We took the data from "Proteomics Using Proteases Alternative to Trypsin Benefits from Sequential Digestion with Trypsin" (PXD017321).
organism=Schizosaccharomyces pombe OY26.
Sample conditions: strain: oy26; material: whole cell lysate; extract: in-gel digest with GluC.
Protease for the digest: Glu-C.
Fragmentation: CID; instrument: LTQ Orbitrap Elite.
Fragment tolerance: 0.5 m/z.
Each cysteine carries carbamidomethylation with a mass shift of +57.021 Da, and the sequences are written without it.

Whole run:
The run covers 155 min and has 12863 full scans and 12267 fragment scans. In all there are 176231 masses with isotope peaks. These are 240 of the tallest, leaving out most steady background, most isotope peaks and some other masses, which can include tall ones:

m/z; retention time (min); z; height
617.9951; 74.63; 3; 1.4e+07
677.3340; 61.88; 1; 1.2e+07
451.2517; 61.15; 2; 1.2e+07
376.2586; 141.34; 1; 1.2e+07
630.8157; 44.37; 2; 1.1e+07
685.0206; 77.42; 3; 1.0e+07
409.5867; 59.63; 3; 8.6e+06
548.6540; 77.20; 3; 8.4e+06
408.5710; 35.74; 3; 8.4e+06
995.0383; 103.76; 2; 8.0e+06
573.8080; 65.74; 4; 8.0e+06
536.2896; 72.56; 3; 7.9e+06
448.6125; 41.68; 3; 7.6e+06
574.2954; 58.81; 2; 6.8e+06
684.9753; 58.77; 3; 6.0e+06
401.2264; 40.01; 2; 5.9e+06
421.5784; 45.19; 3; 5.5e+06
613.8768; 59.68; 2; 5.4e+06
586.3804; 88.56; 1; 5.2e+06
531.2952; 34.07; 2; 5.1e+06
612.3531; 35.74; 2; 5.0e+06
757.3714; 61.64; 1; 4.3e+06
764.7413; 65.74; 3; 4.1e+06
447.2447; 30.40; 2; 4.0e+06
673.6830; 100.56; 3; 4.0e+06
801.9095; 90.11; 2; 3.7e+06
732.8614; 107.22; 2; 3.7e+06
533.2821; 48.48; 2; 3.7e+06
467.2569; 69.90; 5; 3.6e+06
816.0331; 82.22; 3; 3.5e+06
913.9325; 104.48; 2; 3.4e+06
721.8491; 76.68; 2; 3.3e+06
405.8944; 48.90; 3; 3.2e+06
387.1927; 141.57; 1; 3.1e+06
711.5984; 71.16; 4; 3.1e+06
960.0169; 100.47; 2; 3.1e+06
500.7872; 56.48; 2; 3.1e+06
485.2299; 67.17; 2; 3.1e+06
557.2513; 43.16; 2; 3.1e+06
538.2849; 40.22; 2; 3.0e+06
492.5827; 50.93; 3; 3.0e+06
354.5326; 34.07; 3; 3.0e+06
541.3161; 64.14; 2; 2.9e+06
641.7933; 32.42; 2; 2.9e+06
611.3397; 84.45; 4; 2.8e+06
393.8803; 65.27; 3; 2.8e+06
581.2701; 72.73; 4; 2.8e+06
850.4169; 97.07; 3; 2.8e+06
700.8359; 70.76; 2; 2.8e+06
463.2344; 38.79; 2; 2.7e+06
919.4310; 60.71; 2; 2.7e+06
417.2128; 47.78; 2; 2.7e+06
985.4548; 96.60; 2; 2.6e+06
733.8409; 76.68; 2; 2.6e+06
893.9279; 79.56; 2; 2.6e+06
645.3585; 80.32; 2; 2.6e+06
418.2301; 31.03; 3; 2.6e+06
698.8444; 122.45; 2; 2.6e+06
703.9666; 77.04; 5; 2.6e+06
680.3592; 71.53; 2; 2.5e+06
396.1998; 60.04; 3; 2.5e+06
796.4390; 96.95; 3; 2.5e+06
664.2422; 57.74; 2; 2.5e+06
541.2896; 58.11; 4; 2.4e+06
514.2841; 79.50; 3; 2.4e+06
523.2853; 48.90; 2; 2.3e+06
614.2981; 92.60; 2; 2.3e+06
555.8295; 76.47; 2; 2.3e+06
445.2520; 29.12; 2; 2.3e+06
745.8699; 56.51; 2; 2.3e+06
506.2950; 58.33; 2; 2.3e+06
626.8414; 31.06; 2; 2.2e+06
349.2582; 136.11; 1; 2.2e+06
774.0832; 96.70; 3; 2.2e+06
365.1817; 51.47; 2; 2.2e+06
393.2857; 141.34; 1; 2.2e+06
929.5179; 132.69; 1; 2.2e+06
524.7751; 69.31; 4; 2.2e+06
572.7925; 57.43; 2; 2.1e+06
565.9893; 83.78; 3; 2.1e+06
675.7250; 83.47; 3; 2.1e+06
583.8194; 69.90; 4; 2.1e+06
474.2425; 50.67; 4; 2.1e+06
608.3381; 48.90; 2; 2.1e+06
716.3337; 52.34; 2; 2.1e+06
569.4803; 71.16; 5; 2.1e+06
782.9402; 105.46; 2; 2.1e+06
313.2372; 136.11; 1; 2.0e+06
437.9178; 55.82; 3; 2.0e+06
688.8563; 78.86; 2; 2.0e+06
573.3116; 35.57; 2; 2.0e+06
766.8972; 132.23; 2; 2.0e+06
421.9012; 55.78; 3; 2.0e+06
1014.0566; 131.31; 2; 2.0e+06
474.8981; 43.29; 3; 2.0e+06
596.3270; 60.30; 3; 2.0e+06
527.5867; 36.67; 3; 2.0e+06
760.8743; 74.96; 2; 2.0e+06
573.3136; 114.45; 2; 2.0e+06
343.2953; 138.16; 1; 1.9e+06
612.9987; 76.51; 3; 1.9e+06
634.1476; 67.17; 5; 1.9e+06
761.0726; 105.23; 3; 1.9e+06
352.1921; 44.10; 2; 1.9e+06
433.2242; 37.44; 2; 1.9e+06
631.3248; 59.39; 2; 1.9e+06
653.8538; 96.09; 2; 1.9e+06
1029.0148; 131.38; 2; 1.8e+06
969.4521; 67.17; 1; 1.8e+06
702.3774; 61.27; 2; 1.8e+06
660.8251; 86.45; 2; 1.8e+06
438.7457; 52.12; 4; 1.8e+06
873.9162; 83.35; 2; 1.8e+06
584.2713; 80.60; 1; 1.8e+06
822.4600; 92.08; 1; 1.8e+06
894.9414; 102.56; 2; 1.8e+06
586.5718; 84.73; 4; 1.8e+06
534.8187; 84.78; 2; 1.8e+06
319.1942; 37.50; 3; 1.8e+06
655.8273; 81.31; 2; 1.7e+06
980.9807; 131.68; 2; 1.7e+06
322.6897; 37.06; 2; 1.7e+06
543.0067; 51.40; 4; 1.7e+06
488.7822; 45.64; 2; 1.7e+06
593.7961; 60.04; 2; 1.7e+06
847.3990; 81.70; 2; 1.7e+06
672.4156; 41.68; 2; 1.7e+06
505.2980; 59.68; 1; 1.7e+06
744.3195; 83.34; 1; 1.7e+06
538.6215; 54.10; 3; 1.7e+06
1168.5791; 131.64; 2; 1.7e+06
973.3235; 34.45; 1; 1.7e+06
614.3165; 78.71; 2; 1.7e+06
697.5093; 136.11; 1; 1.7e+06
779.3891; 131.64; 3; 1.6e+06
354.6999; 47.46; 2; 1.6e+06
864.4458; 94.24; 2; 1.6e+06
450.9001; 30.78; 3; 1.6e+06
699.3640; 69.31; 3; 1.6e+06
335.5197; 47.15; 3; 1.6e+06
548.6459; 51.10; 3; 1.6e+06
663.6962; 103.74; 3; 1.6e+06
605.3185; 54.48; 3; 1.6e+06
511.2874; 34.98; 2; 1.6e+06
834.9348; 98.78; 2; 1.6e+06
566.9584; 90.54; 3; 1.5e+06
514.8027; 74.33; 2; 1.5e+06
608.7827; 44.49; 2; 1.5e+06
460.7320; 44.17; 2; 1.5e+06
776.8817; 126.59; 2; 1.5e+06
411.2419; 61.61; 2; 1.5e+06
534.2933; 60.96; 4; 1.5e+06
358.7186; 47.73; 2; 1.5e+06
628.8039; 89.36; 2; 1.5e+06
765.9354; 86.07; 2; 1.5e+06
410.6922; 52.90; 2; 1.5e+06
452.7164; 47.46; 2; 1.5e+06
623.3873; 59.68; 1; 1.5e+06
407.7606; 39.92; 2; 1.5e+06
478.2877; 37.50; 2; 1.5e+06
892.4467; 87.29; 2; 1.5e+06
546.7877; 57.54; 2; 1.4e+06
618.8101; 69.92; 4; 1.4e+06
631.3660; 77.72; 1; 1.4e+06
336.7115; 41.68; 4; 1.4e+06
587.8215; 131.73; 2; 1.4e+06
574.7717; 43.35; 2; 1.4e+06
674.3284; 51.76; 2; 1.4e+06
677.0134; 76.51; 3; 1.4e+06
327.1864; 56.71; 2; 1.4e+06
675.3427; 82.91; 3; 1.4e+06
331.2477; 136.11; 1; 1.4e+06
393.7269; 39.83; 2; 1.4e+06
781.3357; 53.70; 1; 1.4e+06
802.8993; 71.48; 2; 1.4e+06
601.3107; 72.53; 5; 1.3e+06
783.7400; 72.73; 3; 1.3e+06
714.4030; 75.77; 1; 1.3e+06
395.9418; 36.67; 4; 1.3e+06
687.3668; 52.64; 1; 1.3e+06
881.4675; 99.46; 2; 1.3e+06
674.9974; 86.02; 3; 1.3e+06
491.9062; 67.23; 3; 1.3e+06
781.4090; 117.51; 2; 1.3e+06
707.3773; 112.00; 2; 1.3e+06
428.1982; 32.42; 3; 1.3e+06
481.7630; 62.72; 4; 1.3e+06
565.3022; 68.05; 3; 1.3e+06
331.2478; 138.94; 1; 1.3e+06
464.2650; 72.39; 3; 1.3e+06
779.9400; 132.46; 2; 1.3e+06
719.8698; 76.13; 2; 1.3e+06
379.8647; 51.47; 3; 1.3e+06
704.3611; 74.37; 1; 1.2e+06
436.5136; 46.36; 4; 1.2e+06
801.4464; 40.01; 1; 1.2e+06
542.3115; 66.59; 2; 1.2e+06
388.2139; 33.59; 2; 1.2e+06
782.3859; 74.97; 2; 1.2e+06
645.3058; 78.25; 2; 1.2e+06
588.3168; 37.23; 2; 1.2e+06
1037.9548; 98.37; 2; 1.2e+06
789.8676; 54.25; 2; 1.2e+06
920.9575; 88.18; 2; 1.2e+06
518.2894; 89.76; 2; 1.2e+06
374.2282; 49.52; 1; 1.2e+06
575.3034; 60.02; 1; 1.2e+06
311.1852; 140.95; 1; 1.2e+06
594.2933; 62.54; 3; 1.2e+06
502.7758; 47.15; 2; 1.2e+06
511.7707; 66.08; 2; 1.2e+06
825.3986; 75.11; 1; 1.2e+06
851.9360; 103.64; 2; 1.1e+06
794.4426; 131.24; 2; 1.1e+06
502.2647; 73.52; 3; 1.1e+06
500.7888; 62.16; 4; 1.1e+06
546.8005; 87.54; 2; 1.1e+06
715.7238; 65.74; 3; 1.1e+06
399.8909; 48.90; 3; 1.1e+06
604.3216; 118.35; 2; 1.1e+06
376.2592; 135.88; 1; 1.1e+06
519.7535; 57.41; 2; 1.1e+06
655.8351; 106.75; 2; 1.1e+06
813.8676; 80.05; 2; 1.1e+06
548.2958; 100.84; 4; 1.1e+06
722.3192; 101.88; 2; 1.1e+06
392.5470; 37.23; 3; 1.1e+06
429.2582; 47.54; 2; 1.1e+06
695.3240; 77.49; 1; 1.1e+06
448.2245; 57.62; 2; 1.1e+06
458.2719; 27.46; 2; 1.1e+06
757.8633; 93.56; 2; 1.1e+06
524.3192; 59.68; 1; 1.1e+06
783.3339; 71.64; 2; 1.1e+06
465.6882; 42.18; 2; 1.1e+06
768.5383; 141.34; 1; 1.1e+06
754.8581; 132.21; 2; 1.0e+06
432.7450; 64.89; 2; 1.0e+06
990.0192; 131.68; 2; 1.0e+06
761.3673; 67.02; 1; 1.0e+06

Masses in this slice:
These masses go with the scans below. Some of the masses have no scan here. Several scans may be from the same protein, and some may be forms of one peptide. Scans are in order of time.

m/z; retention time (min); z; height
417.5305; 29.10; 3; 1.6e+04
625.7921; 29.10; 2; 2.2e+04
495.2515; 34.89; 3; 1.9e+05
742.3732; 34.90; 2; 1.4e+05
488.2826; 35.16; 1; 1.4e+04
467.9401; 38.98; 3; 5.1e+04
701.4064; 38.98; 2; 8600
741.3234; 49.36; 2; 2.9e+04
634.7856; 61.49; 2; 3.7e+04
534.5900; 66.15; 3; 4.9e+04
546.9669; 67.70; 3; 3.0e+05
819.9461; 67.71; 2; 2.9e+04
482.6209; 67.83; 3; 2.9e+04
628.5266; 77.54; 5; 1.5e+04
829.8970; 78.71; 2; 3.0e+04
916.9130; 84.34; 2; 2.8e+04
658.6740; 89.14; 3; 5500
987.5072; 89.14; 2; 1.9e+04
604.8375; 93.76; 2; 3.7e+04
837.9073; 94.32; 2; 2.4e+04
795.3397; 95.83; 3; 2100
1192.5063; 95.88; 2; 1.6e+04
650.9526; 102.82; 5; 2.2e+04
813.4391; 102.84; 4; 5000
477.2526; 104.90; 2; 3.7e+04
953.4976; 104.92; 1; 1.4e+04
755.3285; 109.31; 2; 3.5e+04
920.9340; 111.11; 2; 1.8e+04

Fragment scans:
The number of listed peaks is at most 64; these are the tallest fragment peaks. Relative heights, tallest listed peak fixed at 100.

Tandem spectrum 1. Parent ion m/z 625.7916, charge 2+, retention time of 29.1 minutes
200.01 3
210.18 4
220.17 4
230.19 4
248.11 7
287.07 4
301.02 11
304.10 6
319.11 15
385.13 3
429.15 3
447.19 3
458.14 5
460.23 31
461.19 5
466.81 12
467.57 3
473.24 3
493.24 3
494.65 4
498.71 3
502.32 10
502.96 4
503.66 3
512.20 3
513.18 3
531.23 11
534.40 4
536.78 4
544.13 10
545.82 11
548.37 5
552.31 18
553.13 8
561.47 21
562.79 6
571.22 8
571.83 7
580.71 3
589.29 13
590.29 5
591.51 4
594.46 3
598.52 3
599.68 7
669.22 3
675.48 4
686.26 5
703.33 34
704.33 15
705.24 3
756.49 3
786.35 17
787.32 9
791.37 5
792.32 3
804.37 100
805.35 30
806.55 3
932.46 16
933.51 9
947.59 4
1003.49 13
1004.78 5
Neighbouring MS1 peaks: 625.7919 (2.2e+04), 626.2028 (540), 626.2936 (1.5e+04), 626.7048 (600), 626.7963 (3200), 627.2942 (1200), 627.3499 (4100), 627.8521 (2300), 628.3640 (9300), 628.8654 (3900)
Sequence: CSAKTNEGVRE
Probability correct: 99%
Identified fragments: {"304.10": "y2", "460.23": "y4", "589.29": "y5", "703.33": "y6", "804.37": "y7", "932.46": "y8", "466.81": "y8^2", "1003.49": "y9", "502.32": "y9^2", "545.82": "y10^2", "248.11": "b2", "319.11": "b3", "447.19": "b4", "548.37": "b5", "791.37": "b7", "552.31": "b10^2", "385.13": "y3-H2O", "571.22": "y5-H2O", "686.26": "y6-NH3", "786.35": "y7-H2O", "230.19": "b2-H2O", "301.02": "b3-H2O", "429.15": "b4-H2O", "531.23": "b5-NH3", "461.19": "y4+i", "590.29": "y5+i", "704.33": "y6+i", "792.32": "b7+i", "805.35": "y7+i", "933.51": "y8+i"}

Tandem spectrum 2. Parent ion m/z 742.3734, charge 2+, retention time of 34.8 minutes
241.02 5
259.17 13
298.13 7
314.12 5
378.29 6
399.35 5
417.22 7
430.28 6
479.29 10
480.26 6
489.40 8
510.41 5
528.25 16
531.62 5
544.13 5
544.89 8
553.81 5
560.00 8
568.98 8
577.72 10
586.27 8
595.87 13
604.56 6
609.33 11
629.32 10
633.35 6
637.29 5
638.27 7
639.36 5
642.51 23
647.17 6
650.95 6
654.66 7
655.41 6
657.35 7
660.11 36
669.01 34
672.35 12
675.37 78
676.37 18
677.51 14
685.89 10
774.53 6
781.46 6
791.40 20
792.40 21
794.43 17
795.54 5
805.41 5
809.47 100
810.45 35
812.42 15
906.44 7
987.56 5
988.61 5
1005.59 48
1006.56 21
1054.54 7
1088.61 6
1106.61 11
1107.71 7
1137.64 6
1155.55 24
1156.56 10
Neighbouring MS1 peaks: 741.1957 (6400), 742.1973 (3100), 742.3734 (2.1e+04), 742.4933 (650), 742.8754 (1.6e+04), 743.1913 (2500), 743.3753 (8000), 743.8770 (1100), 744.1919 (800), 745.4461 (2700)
Sequence: LSKTNQHPVTTEE
Probability correct: 99%
Identified fragments: {"378.29": "y3", "479.29": "y4", "675.37": "y6", "812.42": "y7", "1054.54": "y9", "1155.55": "y10", "642.51": "y11^2", "685.89": "y12^2", "430.28": "b4", "672.35": "b6", "809.47": "b7", "906.44": "b8", "1005.59": "b9", "1106.61": "b10", "669.01": "b12^2", "259.17": "y2-H2O", "657.35": "y6-H2O", "794.43": "y7-H2O", "1137.64": "y10-H2O", "791.40": "b7-H2O", "792.40": "b7-NH3", "987.56": "b9-H2O", "988.61": "b9-NH3", "1088.61": "b10-H2O", "781.46": "a7", "676.37": "y6+i", "795.54": "y7-H2O+i", "810.45": "b7+i", "1006.56": "b9+i", "1107.71": "b10+i", "1156.56": "y10+i"}

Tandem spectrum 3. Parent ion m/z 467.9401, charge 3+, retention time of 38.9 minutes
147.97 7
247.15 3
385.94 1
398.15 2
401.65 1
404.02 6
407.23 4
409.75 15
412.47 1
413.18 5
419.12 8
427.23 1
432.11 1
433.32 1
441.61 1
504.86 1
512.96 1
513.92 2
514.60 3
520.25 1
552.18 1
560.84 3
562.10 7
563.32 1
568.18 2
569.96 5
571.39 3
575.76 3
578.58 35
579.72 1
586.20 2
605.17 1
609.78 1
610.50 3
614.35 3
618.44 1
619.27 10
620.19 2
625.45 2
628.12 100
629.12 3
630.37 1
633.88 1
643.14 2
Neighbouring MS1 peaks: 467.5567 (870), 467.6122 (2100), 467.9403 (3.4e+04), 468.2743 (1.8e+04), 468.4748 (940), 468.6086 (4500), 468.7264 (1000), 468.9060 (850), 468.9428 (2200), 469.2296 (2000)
Sequence: NLRIKKATTEVE
Probability correct: 90%
Identified fragments: {"147.97": "y1", "247.15": "y2", "578.58": "b10^2", "628.12": "b11^2", "419.12": "b11^3", "619.27": "b11-H2O^2 or b11-NH3^2"}

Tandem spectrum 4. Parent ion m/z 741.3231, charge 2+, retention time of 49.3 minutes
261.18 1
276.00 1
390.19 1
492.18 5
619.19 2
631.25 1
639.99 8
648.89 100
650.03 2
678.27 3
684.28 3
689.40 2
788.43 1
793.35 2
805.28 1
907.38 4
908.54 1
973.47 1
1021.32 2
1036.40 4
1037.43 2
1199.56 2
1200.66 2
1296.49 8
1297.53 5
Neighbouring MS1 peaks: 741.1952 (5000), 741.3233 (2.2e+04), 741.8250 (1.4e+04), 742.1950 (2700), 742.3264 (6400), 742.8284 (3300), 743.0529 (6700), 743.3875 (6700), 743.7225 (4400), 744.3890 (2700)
Sequence: NAPYENDSVSEKE
Probability correct: 99%
Identified fragments: {"492.18": "y4", "678.27": "y6", "907.38": "y8", "1036.40": "y9", "1199.56": "y10", "1296.49": "y11", "648.89": "y11^2", "684.28": "y12^2", "689.40": "b6", "639.99": "y11-H2O^2", "908.54": "y8+i", "1037.43": "y9+i", "1200.66": "y10+i", "1297.53": "y11+i"}

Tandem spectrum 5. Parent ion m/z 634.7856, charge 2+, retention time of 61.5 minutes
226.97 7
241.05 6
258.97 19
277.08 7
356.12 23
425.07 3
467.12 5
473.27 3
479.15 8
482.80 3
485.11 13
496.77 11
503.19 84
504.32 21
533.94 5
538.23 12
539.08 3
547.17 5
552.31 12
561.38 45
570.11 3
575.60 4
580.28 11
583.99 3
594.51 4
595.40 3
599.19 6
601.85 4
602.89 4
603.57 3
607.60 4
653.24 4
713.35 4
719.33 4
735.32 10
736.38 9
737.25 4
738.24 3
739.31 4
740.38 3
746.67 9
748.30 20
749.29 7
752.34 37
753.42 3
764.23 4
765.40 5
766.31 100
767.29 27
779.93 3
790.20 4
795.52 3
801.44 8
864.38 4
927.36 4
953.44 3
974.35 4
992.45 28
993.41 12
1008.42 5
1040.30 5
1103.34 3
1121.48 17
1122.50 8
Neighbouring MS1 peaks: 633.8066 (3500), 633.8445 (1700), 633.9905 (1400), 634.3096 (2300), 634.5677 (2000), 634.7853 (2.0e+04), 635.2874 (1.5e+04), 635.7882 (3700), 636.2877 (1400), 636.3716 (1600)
Sequence: IDIHTGEPEEE
Probability correct: 99%
Identified fragments: {"277.08": "y2", "503.19": "y4", "790.20": "y7", "927.36": "y8", "479.15": "b4", "580.28": "b5", "766.31": "b7", "992.45": "b9", "496.77": "b9^2", "1121.48": "b10", "561.38": "b10^2", "485.11": "y4-H2O", "748.30": "b7-H2O", "974.35": "b9-H2O", "552.31": "a5 or b10-H2O^2", "504.32": "y4+i", "749.29": "b7-H2O+i", "767.29": "b7+i", "993.41": "b9+i", "1122.50": "b10+i"}

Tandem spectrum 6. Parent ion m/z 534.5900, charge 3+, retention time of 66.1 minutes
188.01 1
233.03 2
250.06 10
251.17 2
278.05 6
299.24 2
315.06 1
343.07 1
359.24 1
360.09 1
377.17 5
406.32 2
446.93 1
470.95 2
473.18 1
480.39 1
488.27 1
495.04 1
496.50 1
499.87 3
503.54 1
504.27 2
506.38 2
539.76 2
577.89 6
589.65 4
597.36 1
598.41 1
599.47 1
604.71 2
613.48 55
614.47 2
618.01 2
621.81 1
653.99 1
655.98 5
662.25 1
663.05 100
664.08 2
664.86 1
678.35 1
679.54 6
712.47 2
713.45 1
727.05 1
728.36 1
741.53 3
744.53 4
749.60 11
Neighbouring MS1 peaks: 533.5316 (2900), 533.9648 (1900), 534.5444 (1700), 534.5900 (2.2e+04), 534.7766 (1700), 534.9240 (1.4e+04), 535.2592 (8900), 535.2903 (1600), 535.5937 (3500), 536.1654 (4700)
Sequence: NYVADVEVDGRHVE
Probability correct: 99%
Identified fragments: {"712.47": "y6", "470.95": "y8^2", "577.89": "y10^2", "613.48": "y11^2", "663.05": "y12^2", "744.53": "y13^2", "278.05": "b2", "377.17": "b3", "250.06": "a2", "713.45": "y6+i"}

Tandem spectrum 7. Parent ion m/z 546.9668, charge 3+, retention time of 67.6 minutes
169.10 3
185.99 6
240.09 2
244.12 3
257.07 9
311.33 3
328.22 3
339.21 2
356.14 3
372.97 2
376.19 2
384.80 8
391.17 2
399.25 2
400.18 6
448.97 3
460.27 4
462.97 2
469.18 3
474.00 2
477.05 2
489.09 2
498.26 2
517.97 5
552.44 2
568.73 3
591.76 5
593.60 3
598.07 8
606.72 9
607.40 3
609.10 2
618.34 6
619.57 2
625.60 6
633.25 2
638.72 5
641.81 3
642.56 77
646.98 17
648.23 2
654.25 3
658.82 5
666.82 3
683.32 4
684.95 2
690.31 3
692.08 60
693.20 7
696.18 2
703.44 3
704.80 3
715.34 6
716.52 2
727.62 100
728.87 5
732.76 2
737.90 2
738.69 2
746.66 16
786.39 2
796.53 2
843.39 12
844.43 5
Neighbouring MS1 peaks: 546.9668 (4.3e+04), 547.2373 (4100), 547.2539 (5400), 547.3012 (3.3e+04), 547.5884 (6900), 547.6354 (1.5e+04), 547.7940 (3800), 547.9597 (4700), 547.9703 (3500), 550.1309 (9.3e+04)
Sequence: GQAVAQKIGAYKYLE
Probability correct: 99%
Identified fragments: {"715.34": "y5", "786.39": "y6", "843.39": "y7", "606.72": "y10^2", "642.56": "y11^2", "692.08": "y12^2", "727.62": "y13^2", "185.99": "b2", "257.07": "b3", "356.14": "b4", "683.32": "b7", "746.66": "b14^2", "384.80": "y6-H2O^2", "240.09": "b3-NH3", "716.52": "y5+i", "844.43": "y7+i"}

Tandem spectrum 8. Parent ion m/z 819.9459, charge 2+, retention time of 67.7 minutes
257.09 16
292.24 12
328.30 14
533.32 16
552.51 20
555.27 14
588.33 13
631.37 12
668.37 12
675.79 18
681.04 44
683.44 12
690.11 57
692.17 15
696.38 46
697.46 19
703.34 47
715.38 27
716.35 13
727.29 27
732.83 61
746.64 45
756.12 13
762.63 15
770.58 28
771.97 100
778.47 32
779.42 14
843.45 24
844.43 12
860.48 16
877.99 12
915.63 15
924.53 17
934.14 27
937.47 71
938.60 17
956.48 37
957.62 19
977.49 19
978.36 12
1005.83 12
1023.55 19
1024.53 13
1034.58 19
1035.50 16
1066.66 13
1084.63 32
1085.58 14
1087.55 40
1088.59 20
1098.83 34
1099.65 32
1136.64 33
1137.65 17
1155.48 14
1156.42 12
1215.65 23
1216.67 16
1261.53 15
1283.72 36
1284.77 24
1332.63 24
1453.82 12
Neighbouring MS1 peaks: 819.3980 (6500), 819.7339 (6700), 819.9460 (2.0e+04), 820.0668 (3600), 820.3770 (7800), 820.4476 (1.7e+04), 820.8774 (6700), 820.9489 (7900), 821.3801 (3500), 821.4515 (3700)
Same neutral mass as scan 7, in a different charge state and at about the same time. Shared peaks include that scan's b3, b7, b14^2, y5, y7 and y12^2.
Sequence: GQAVAQKIGAYKYLE
Probability correct: 99%
Identified fragments: {"715.38": "y5", "843.45": "y7", "956.48": "y8", "1084.63": "y9", "1283.72": "y11", "692.17": "y12^2", "1453.82": "y13", "257.09": "b3", "555.27": "b6", "683.44": "b7", "924.53": "b10", "1087.55": "b11", "1215.65": "b12", "690.11": "b13^2", "746.64": "b14^2", "778.47": "b8-H2O", "328.30": "a4", "716.35": "y5+i", "844.43": "y7+i", "957.62": "y8+i", "1085.58": "y9+i", "1088.59": "b11+i", "1216.67": "b12+i", "1284.77": "y11+i"}

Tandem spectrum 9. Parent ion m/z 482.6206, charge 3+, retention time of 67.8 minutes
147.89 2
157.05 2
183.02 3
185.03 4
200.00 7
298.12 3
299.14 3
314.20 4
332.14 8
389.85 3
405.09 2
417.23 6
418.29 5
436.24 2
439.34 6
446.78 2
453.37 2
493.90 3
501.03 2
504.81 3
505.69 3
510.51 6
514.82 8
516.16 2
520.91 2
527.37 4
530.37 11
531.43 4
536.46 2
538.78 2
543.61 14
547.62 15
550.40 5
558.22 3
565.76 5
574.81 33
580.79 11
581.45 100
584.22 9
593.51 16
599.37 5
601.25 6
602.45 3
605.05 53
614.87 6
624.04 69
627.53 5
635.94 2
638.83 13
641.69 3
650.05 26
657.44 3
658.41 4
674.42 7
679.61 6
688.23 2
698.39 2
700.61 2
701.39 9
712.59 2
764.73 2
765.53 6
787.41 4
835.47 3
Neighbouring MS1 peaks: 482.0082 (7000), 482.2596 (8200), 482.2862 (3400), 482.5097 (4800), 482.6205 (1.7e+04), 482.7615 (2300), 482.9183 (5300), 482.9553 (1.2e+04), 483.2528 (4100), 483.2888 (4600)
Sequence: no peptide assigned

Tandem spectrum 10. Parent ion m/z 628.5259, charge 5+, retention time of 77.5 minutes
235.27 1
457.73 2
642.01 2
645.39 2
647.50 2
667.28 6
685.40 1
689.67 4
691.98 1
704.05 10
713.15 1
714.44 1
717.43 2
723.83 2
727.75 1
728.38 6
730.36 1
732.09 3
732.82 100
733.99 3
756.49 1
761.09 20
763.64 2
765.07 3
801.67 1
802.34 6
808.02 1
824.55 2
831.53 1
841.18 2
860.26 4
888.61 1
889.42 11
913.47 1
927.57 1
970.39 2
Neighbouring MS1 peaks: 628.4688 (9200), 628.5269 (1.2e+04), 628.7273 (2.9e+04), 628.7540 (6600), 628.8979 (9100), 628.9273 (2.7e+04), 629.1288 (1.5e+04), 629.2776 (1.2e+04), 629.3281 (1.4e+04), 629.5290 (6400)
Sequence: none found

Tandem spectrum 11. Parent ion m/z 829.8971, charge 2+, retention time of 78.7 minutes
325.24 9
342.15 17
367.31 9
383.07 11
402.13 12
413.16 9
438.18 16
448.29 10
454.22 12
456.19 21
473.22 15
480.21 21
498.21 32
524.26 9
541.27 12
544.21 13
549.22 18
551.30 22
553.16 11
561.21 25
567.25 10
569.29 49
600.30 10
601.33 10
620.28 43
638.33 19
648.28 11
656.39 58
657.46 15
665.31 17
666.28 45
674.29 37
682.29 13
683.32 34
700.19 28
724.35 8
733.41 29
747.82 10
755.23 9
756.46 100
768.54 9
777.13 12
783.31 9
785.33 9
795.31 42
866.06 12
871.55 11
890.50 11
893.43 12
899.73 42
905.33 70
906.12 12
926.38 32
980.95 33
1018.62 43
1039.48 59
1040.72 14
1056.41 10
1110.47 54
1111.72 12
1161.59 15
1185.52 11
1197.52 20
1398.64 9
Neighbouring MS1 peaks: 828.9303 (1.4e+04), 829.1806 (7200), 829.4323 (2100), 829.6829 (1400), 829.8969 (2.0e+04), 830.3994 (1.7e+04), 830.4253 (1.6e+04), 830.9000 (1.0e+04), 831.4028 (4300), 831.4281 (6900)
Sequence: VTPAEDQNALASSNIE
Probability correct: 90%
Identified fragments: {"549.22": "y5", "620.28": "y6", "733.41": "y7", "1161.59": "y11", "498.21": "b5", "926.38": "b9", "1039.48": "b10", "1110.47": "b11", "1197.52": "b12", "1398.64": "b14", "480.21": "b5-H2O", "724.35": "b7-NH3"}

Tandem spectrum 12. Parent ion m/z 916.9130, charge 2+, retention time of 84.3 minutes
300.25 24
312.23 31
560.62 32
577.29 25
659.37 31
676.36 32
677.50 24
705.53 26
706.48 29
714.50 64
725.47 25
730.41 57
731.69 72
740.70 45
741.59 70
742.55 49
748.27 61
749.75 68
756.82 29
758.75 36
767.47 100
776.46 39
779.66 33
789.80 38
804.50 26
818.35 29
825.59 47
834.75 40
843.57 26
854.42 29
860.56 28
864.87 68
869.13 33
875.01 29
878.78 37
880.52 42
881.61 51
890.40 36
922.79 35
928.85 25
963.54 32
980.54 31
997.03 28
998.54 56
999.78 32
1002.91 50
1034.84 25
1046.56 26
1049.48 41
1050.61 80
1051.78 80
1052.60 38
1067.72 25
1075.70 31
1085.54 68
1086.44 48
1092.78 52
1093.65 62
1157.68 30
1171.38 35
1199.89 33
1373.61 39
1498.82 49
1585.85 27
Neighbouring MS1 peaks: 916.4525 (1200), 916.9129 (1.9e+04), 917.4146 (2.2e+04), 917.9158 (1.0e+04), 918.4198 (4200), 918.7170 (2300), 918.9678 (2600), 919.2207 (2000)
Sequence: YTPVDTASSGINQYSTE
Probability correct: 90%
Identified fragments: {"741.59": "y6", "854.42": "y7", "998.54": "y9", "1085.54": "y10", "748.27": "b7", "1092.78": "b11", "659.37": "b6-H2O", "730.41": "b7-H2O", "1086.44": "y10+i"}

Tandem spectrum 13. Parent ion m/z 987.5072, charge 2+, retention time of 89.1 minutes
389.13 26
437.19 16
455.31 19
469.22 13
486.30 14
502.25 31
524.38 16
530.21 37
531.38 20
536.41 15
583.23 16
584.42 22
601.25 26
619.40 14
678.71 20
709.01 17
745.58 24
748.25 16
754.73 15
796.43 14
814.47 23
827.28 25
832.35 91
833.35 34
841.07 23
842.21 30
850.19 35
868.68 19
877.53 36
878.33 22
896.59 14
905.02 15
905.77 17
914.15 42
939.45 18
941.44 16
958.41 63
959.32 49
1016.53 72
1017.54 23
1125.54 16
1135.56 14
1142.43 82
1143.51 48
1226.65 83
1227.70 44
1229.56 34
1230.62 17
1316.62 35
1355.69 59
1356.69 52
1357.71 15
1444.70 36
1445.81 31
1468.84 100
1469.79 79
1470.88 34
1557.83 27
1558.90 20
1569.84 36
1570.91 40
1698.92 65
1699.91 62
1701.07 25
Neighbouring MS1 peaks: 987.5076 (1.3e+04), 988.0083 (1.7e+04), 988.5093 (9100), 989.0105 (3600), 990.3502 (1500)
Sequence: YGPVLKSSPSPIELTEQE
Probability correct: 99%
Identified fragments: {"619.40": "y5", "748.25": "y6", "958.41": "y8", "1142.43": "y10", "1229.56": "y11", "1316.62": "y12", "1444.70": "y13", "1557.83": "y14", "877.53": "y16^2", "530.21": "b5", "745.58": "b7", "832.35": "b8", "1016.53": "b10", "1226.65": "b12", "1355.69": "b13", "1468.84": "b14", "1569.84": "b15", "1698.92": "b16", "914.15": "b17^2", "601.25": "y5-H2O", "941.44": "y8-NH3", "1125.54": "y10-NH3", "868.68": "y16-H2O^2", "814.47": "b8-H2O", "389.13": "a4", "502.25": "a5", "833.35": "b8+i", "1017.54": "b10+i", "1143.51": "y10+i", "1227.70": "b12+i", "1230.62": "y11+i", "1356.69": "b13+i", "1445.81": "y13+i", "1469.79": "b14+i", "1558.90": "y14+i", "1570.91": "b15+i", "1699.91": "b16+i"}

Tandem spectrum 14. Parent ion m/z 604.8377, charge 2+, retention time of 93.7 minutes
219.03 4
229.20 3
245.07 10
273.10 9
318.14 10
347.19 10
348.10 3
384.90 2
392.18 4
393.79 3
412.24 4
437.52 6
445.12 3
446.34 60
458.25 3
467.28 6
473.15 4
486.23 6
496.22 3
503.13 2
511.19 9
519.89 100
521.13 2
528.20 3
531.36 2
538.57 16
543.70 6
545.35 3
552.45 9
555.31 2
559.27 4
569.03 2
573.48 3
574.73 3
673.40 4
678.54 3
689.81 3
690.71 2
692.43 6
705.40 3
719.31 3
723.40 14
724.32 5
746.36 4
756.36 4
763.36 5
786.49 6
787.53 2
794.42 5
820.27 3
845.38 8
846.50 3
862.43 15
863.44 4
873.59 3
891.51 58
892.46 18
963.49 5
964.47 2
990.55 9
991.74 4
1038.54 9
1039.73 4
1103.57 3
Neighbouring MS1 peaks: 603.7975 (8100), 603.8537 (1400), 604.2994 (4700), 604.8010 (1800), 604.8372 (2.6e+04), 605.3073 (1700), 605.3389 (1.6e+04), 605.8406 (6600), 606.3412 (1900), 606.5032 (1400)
Sequence: GIFPANYVKLS
Probability correct: 99%
Identified fragments: {"219.03": "y2", "347.19": "y3", "723.40": "y6", "794.42": "y7", "891.51": "y8", "1038.54": "y9", "519.89": "y9^2", "318.14": "b3", "486.23": "b5", "763.36": "b7", "862.43": "b8", "990.55": "b9", "1103.57": "b10", "552.45": "b10^2", "705.40": "y6-H2O", "746.36": "b7-NH3", "845.38": "b8-NH3", "458.25": "a5", "446.34": "y4 or y8^2", "724.32": "y6+i", "846.50": "b8-NH3+i", "863.44": "b8+i", "892.46": "y8+i", "991.74": "b9+i", "1039.73": "y9+i"}

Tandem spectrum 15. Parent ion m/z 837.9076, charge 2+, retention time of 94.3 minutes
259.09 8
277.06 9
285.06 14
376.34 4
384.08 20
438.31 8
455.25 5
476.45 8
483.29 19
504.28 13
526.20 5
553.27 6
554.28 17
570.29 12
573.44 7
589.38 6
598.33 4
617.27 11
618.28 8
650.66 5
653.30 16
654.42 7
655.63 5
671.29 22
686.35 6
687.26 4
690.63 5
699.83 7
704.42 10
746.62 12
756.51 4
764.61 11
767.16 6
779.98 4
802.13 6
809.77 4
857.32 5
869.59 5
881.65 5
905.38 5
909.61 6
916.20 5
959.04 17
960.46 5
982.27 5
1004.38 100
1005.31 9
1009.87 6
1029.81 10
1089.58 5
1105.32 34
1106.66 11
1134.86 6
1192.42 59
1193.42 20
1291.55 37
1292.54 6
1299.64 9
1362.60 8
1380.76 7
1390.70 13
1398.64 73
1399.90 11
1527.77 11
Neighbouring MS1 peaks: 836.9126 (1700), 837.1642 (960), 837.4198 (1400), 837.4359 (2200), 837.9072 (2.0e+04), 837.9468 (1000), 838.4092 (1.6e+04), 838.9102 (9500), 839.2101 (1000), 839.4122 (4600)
Sequence: NAVVVSTPSTDDLVEE
Probability correct: 99%
Identified fragments: {"277.06": "y2", "1004.38": "y9", "1105.32": "y10", "1192.42": "y11", "1291.55": "y12", "1390.70": "y13", "285.06": "b3", "384.08": "b4", "483.29": "b5", "570.29": "b6", "671.29": "b7", "1299.64": "b13", "1398.64": "b14", "1527.77": "b15", "259.09": "y2-H2O", "553.27": "b6-NH3", "653.30": "b7-H2O", "1380.76": "b14-H2O", "455.25": "a5", "1005.31": "y9+i", "1193.42": "y11+i", "1292.54": "y12+i"}

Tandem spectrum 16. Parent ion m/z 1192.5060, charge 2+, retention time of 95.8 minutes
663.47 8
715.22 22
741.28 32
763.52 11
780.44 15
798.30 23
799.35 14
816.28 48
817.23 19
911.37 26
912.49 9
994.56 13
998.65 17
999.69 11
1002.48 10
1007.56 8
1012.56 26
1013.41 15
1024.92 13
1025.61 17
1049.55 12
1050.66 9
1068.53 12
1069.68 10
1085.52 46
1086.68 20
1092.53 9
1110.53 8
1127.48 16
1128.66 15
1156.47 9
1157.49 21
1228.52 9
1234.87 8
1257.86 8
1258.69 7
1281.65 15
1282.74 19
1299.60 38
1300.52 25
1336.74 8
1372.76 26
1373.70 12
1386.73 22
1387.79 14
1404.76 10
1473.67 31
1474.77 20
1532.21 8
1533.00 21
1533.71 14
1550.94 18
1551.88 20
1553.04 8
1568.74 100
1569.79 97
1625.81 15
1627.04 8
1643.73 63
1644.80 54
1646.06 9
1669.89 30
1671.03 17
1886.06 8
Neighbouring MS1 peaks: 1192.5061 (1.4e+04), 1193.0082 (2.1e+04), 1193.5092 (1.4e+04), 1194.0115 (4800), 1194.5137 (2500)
Compared with scan 12, this peptide measures about 551.19 Da heavier. Recurring here: that scan's y6, y9 and y10. Shifted by that mass: scan 12's b7 to 1299.60 (b12 here), b11 to 1643.73 (b16 here).
Sequence: SYGDEYTPVDTASSGINQYSTE
Probability correct: 90%
Identified fragments: {"741.28": "y6", "911.37": "y8", "998.65": "y9", "1085.52": "y10", "1156.47": "y11", "1257.86": "y12", "1372.76": "y13", "1568.74": "y15", "1669.89": "y16", "715.22": "b6", "816.28": "b7", "1012.56": "b9", "1127.48": "b10", "1228.52": "b11", "1299.60": "b12", "1386.73": "b13", "1473.67": "b14", "1643.73": "b16", "1886.06": "b18", "1068.53": "y10-NH3", "798.30": "b7-H2O", "994.56": "b9-H2O", "1110.53": "b10-NH3", "1281.65": "b12-H2O", "1625.81": "b16-H2O", "799.35": "b7-H2O+i", "817.23": "b7+i", "912.49": "y8+i", "999.69": "y9+i", "1013.41": "b9+i", "1069.68": "y10-NH3+i", "1086.68": "y10+i", "1258.69": "y12+i", "1300.52": "b12+i", "1373.70": "y13+i", "1387.79": "b13+i", "1474.77": "b14+i", "1569.79": "y15+i", "1644.80": "b16+i", "1671.03": "y16+i"}

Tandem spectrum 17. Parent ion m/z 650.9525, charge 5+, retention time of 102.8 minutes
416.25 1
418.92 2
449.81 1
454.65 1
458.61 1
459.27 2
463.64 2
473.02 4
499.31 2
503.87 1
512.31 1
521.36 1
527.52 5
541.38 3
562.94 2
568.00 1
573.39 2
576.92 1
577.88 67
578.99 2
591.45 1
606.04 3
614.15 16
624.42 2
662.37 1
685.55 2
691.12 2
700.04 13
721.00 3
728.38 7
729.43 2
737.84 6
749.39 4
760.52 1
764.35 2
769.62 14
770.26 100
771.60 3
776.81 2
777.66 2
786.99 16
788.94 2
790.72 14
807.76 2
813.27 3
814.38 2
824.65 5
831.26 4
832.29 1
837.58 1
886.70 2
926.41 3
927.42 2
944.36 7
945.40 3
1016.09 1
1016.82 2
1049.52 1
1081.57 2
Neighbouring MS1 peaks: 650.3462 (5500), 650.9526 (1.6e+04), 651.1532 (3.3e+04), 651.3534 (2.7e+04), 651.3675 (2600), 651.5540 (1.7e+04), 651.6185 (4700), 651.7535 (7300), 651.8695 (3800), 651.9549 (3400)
Sequence: VLHFCSSLPILLVACKADLRNDPKIIEE
Probability correct: 90%
Identified fragments: {"728.38": "y6", "700.04": "y18^3", "770.26": "y20^3", "831.26": "b7", "944.36": "b8", "577.88": "b10^2", "813.27": "b7-H2O", "926.41": "b8-H2O", "614.15": "y10^2 or y5-NH3", "729.43": "y6+i", "814.38": "b7-H2O+i", "832.29": "b7+i", "927.42": "b8-H2O+i", "945.40": "b8+i"}

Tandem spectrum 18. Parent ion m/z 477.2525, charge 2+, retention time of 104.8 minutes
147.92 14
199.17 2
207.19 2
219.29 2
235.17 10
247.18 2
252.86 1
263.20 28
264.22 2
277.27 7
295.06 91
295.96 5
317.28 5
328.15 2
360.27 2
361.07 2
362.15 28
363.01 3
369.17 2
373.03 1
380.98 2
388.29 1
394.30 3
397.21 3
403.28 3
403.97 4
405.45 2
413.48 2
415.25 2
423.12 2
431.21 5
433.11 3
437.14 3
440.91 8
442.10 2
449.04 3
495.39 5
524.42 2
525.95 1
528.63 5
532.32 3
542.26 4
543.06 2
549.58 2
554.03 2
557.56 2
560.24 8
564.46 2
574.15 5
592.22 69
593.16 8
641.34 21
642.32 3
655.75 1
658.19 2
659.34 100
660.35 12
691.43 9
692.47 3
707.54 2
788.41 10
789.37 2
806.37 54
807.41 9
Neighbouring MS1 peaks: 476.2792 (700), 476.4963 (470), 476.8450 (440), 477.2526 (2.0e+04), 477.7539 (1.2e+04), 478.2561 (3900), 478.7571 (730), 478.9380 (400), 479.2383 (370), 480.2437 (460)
Sequence: VYVPTVFE
Probability correct: 99%
Identified fragments: {"147.92": "y1", "295.06": "y2", "592.22": "y5", "691.43": "y6", "263.20": "b2", "362.15": "b3", "560.24": "b5", "659.34": "b6", "806.37": "b7", "574.15": "y5-H2O", "542.26": "b5-H2O", "641.34": "b6-H2O", "788.41": "b7-H2O", "235.17": "a2", "431.21": "a4", "363.01": "b3+i", "593.16": "y5+i", "642.32": "b6-H2O+i", "660.35": "b6+i", "692.47": "y6+i", "789.37": "b7-H2O+i", "807.41": "b7+i"}

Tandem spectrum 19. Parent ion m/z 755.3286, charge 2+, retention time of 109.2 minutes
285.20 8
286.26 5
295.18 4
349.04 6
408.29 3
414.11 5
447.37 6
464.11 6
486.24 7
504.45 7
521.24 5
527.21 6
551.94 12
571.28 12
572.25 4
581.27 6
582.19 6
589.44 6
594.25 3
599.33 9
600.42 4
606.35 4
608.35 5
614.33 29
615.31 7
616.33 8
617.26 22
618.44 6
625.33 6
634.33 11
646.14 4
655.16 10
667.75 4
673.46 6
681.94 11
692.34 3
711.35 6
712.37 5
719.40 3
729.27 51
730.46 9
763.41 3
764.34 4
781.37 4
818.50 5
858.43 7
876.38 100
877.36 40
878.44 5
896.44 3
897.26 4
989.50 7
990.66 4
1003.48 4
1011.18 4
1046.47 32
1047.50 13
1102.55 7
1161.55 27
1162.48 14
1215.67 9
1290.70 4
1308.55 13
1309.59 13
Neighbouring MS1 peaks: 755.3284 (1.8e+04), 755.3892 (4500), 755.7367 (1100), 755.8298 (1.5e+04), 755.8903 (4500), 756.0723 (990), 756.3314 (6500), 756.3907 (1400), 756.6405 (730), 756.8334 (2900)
Sequence: SNFDGLFDSLEHE
Probability correct: 99%
Identified fragments: {"285.20": "y2", "414.11": "y3", "527.21": "y4", "614.33": "y5", "729.27": "y6", "876.38": "y7", "989.50": "y8", "1046.47": "y9", "1161.55": "y10", "581.27": "y10^2", "1308.55": "y11", "655.16": "y11^2", "349.04": "b3", "464.11": "b4", "521.24": "b5", "634.33": "b6", "781.37": "b7", "896.44": "b8", "681.94": "b12^2", "711.35": "y6-H2O", "858.43": "y7-H2O", "616.33": "b6-H2O", "617.26": "b6-NH3", "763.41": "b7-H2O", "764.34": "b7-NH3", "606.35": "a6", "615.31": "y5+i", "618.44": "b6-NH3+i", "730.46": "y6+i", "877.36": "y7+i", "990.66": "y8+i", "1047.50": "y9+i", "1162.48": "y10+i", "1309.59": "y11+i"}

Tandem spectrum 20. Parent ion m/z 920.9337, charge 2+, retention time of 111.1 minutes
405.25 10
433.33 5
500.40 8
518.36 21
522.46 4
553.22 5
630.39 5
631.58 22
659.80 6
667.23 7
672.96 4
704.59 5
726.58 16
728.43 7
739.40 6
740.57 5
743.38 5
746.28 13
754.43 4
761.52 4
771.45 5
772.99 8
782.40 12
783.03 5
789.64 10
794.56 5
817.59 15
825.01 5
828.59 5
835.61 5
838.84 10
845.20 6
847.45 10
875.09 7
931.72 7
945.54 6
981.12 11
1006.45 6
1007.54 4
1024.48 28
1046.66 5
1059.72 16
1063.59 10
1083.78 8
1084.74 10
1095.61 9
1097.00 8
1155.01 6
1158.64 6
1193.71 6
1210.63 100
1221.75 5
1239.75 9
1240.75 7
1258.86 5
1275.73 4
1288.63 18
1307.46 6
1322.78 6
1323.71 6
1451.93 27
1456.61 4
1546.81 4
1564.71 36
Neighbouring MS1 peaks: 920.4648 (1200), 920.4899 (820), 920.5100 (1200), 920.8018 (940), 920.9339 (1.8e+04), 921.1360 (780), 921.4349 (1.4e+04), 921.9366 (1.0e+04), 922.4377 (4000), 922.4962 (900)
Sequence: YIQLIDANQDNYLEE
Probability correct: 95%
Identified fragments: {"553.22": "y4", "667.23": "y5", "782.40": "y6", "1024.48": "y8", "1095.61": "y9", "1210.63": "y10", "1564.71": "y13", "405.25": "b3", "518.36": "b4", "631.58": "b5", "746.28": "b6", "817.59": "b7", "931.72": "b8", "1059.72": "b9", "1288.63": "b11", "1451.93": "b12", "1006.45": "y8-H2O", "500.40": "b4-H2O", "728.43": "b6-H2O"}

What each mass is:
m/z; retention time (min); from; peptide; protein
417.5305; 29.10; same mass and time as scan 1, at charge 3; CSAKTNEGVRE; rho1
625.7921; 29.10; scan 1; CSAKTNEGVRE; rho1
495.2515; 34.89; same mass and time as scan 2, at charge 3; LSKTNQHPVTTEE; rho1
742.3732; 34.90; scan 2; LSKTNQHPVTTEE; rho1
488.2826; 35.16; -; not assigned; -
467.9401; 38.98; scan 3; NLRIKKATTEVE; sec21
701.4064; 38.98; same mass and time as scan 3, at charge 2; NLRIKKATTEVE; sec21
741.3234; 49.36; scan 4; NAPYENDSVSEKE; bgs4
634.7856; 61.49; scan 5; IDIHTGEPEEE; sec21
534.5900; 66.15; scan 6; NYVADVEVDGRHVE; rho1
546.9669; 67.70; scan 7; GQAVAQKIGAYKYLE; rho1
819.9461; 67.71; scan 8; GQAVAQKIGAYKYLE; rho1
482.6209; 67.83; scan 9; not assigned; -
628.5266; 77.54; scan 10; not assigned; -
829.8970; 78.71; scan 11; VTPAEDQNALASSNIE; sec21
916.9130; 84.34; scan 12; YTPVDTASSGINQYSTE; bgs4
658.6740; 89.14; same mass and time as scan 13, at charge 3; YGPVLKSSPSPIELTEQE; sec21
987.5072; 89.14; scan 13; YGPVLKSSPSPIELTEQE; sec21
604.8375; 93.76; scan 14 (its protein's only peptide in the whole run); GIFPANYVKLS; SPAPJ696.02 (rests on one peptide)
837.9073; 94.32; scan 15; NAVVVSTPSTDDLVEE; sec21
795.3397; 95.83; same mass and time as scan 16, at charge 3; SYGDEYTPVDTASSGINQYSTE; bgs4
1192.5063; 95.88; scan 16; SYGDEYTPVDTASSGINQYSTE; bgs4
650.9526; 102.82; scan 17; VLHFCSSLPILLVACKADLRNDPKIIEE; rho1
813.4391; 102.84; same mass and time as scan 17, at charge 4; VLHFCSSLPILLVACKADLRNDPKIIEE; rho1
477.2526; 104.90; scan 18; VYVPTVFE; rho1 (or a close relative)
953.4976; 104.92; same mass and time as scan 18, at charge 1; VYVPTVFE; rho1 (or a close relative)
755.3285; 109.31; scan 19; SNFDGLFDSLEHE; sec21
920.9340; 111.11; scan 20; YIQLIDANQDNYLEE; bgs4 (or a close relative)

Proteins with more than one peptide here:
- Scans 1, 2, 6, 7, 8, 17 and 18: 6 peptides of GTP-binding protein rho1 (rho1, Q09914). These scans cover residues 34-55 and 104-170 of its 202 residues. 1 of the peptides could also come from a close relative.
- Scans 3, 5, 11, 13, 15 and 19: 6 peptides of Probable coatomer subunit gamma (sec21, P87140). These scans cover residues 612-623, 627-642, 658-675, 708-723, 766-776 and 801-813 of its 905 residues.
- Scans 4, 12, 16 and 20: 4 peptides of 1,3-beta-glucan synthase component bgs4 (bgs4, O74475). These scans cover residues 74-95, 962-974 and 1160-1174 of its 1955 residues. 1 of the peptides could also come from a close relative.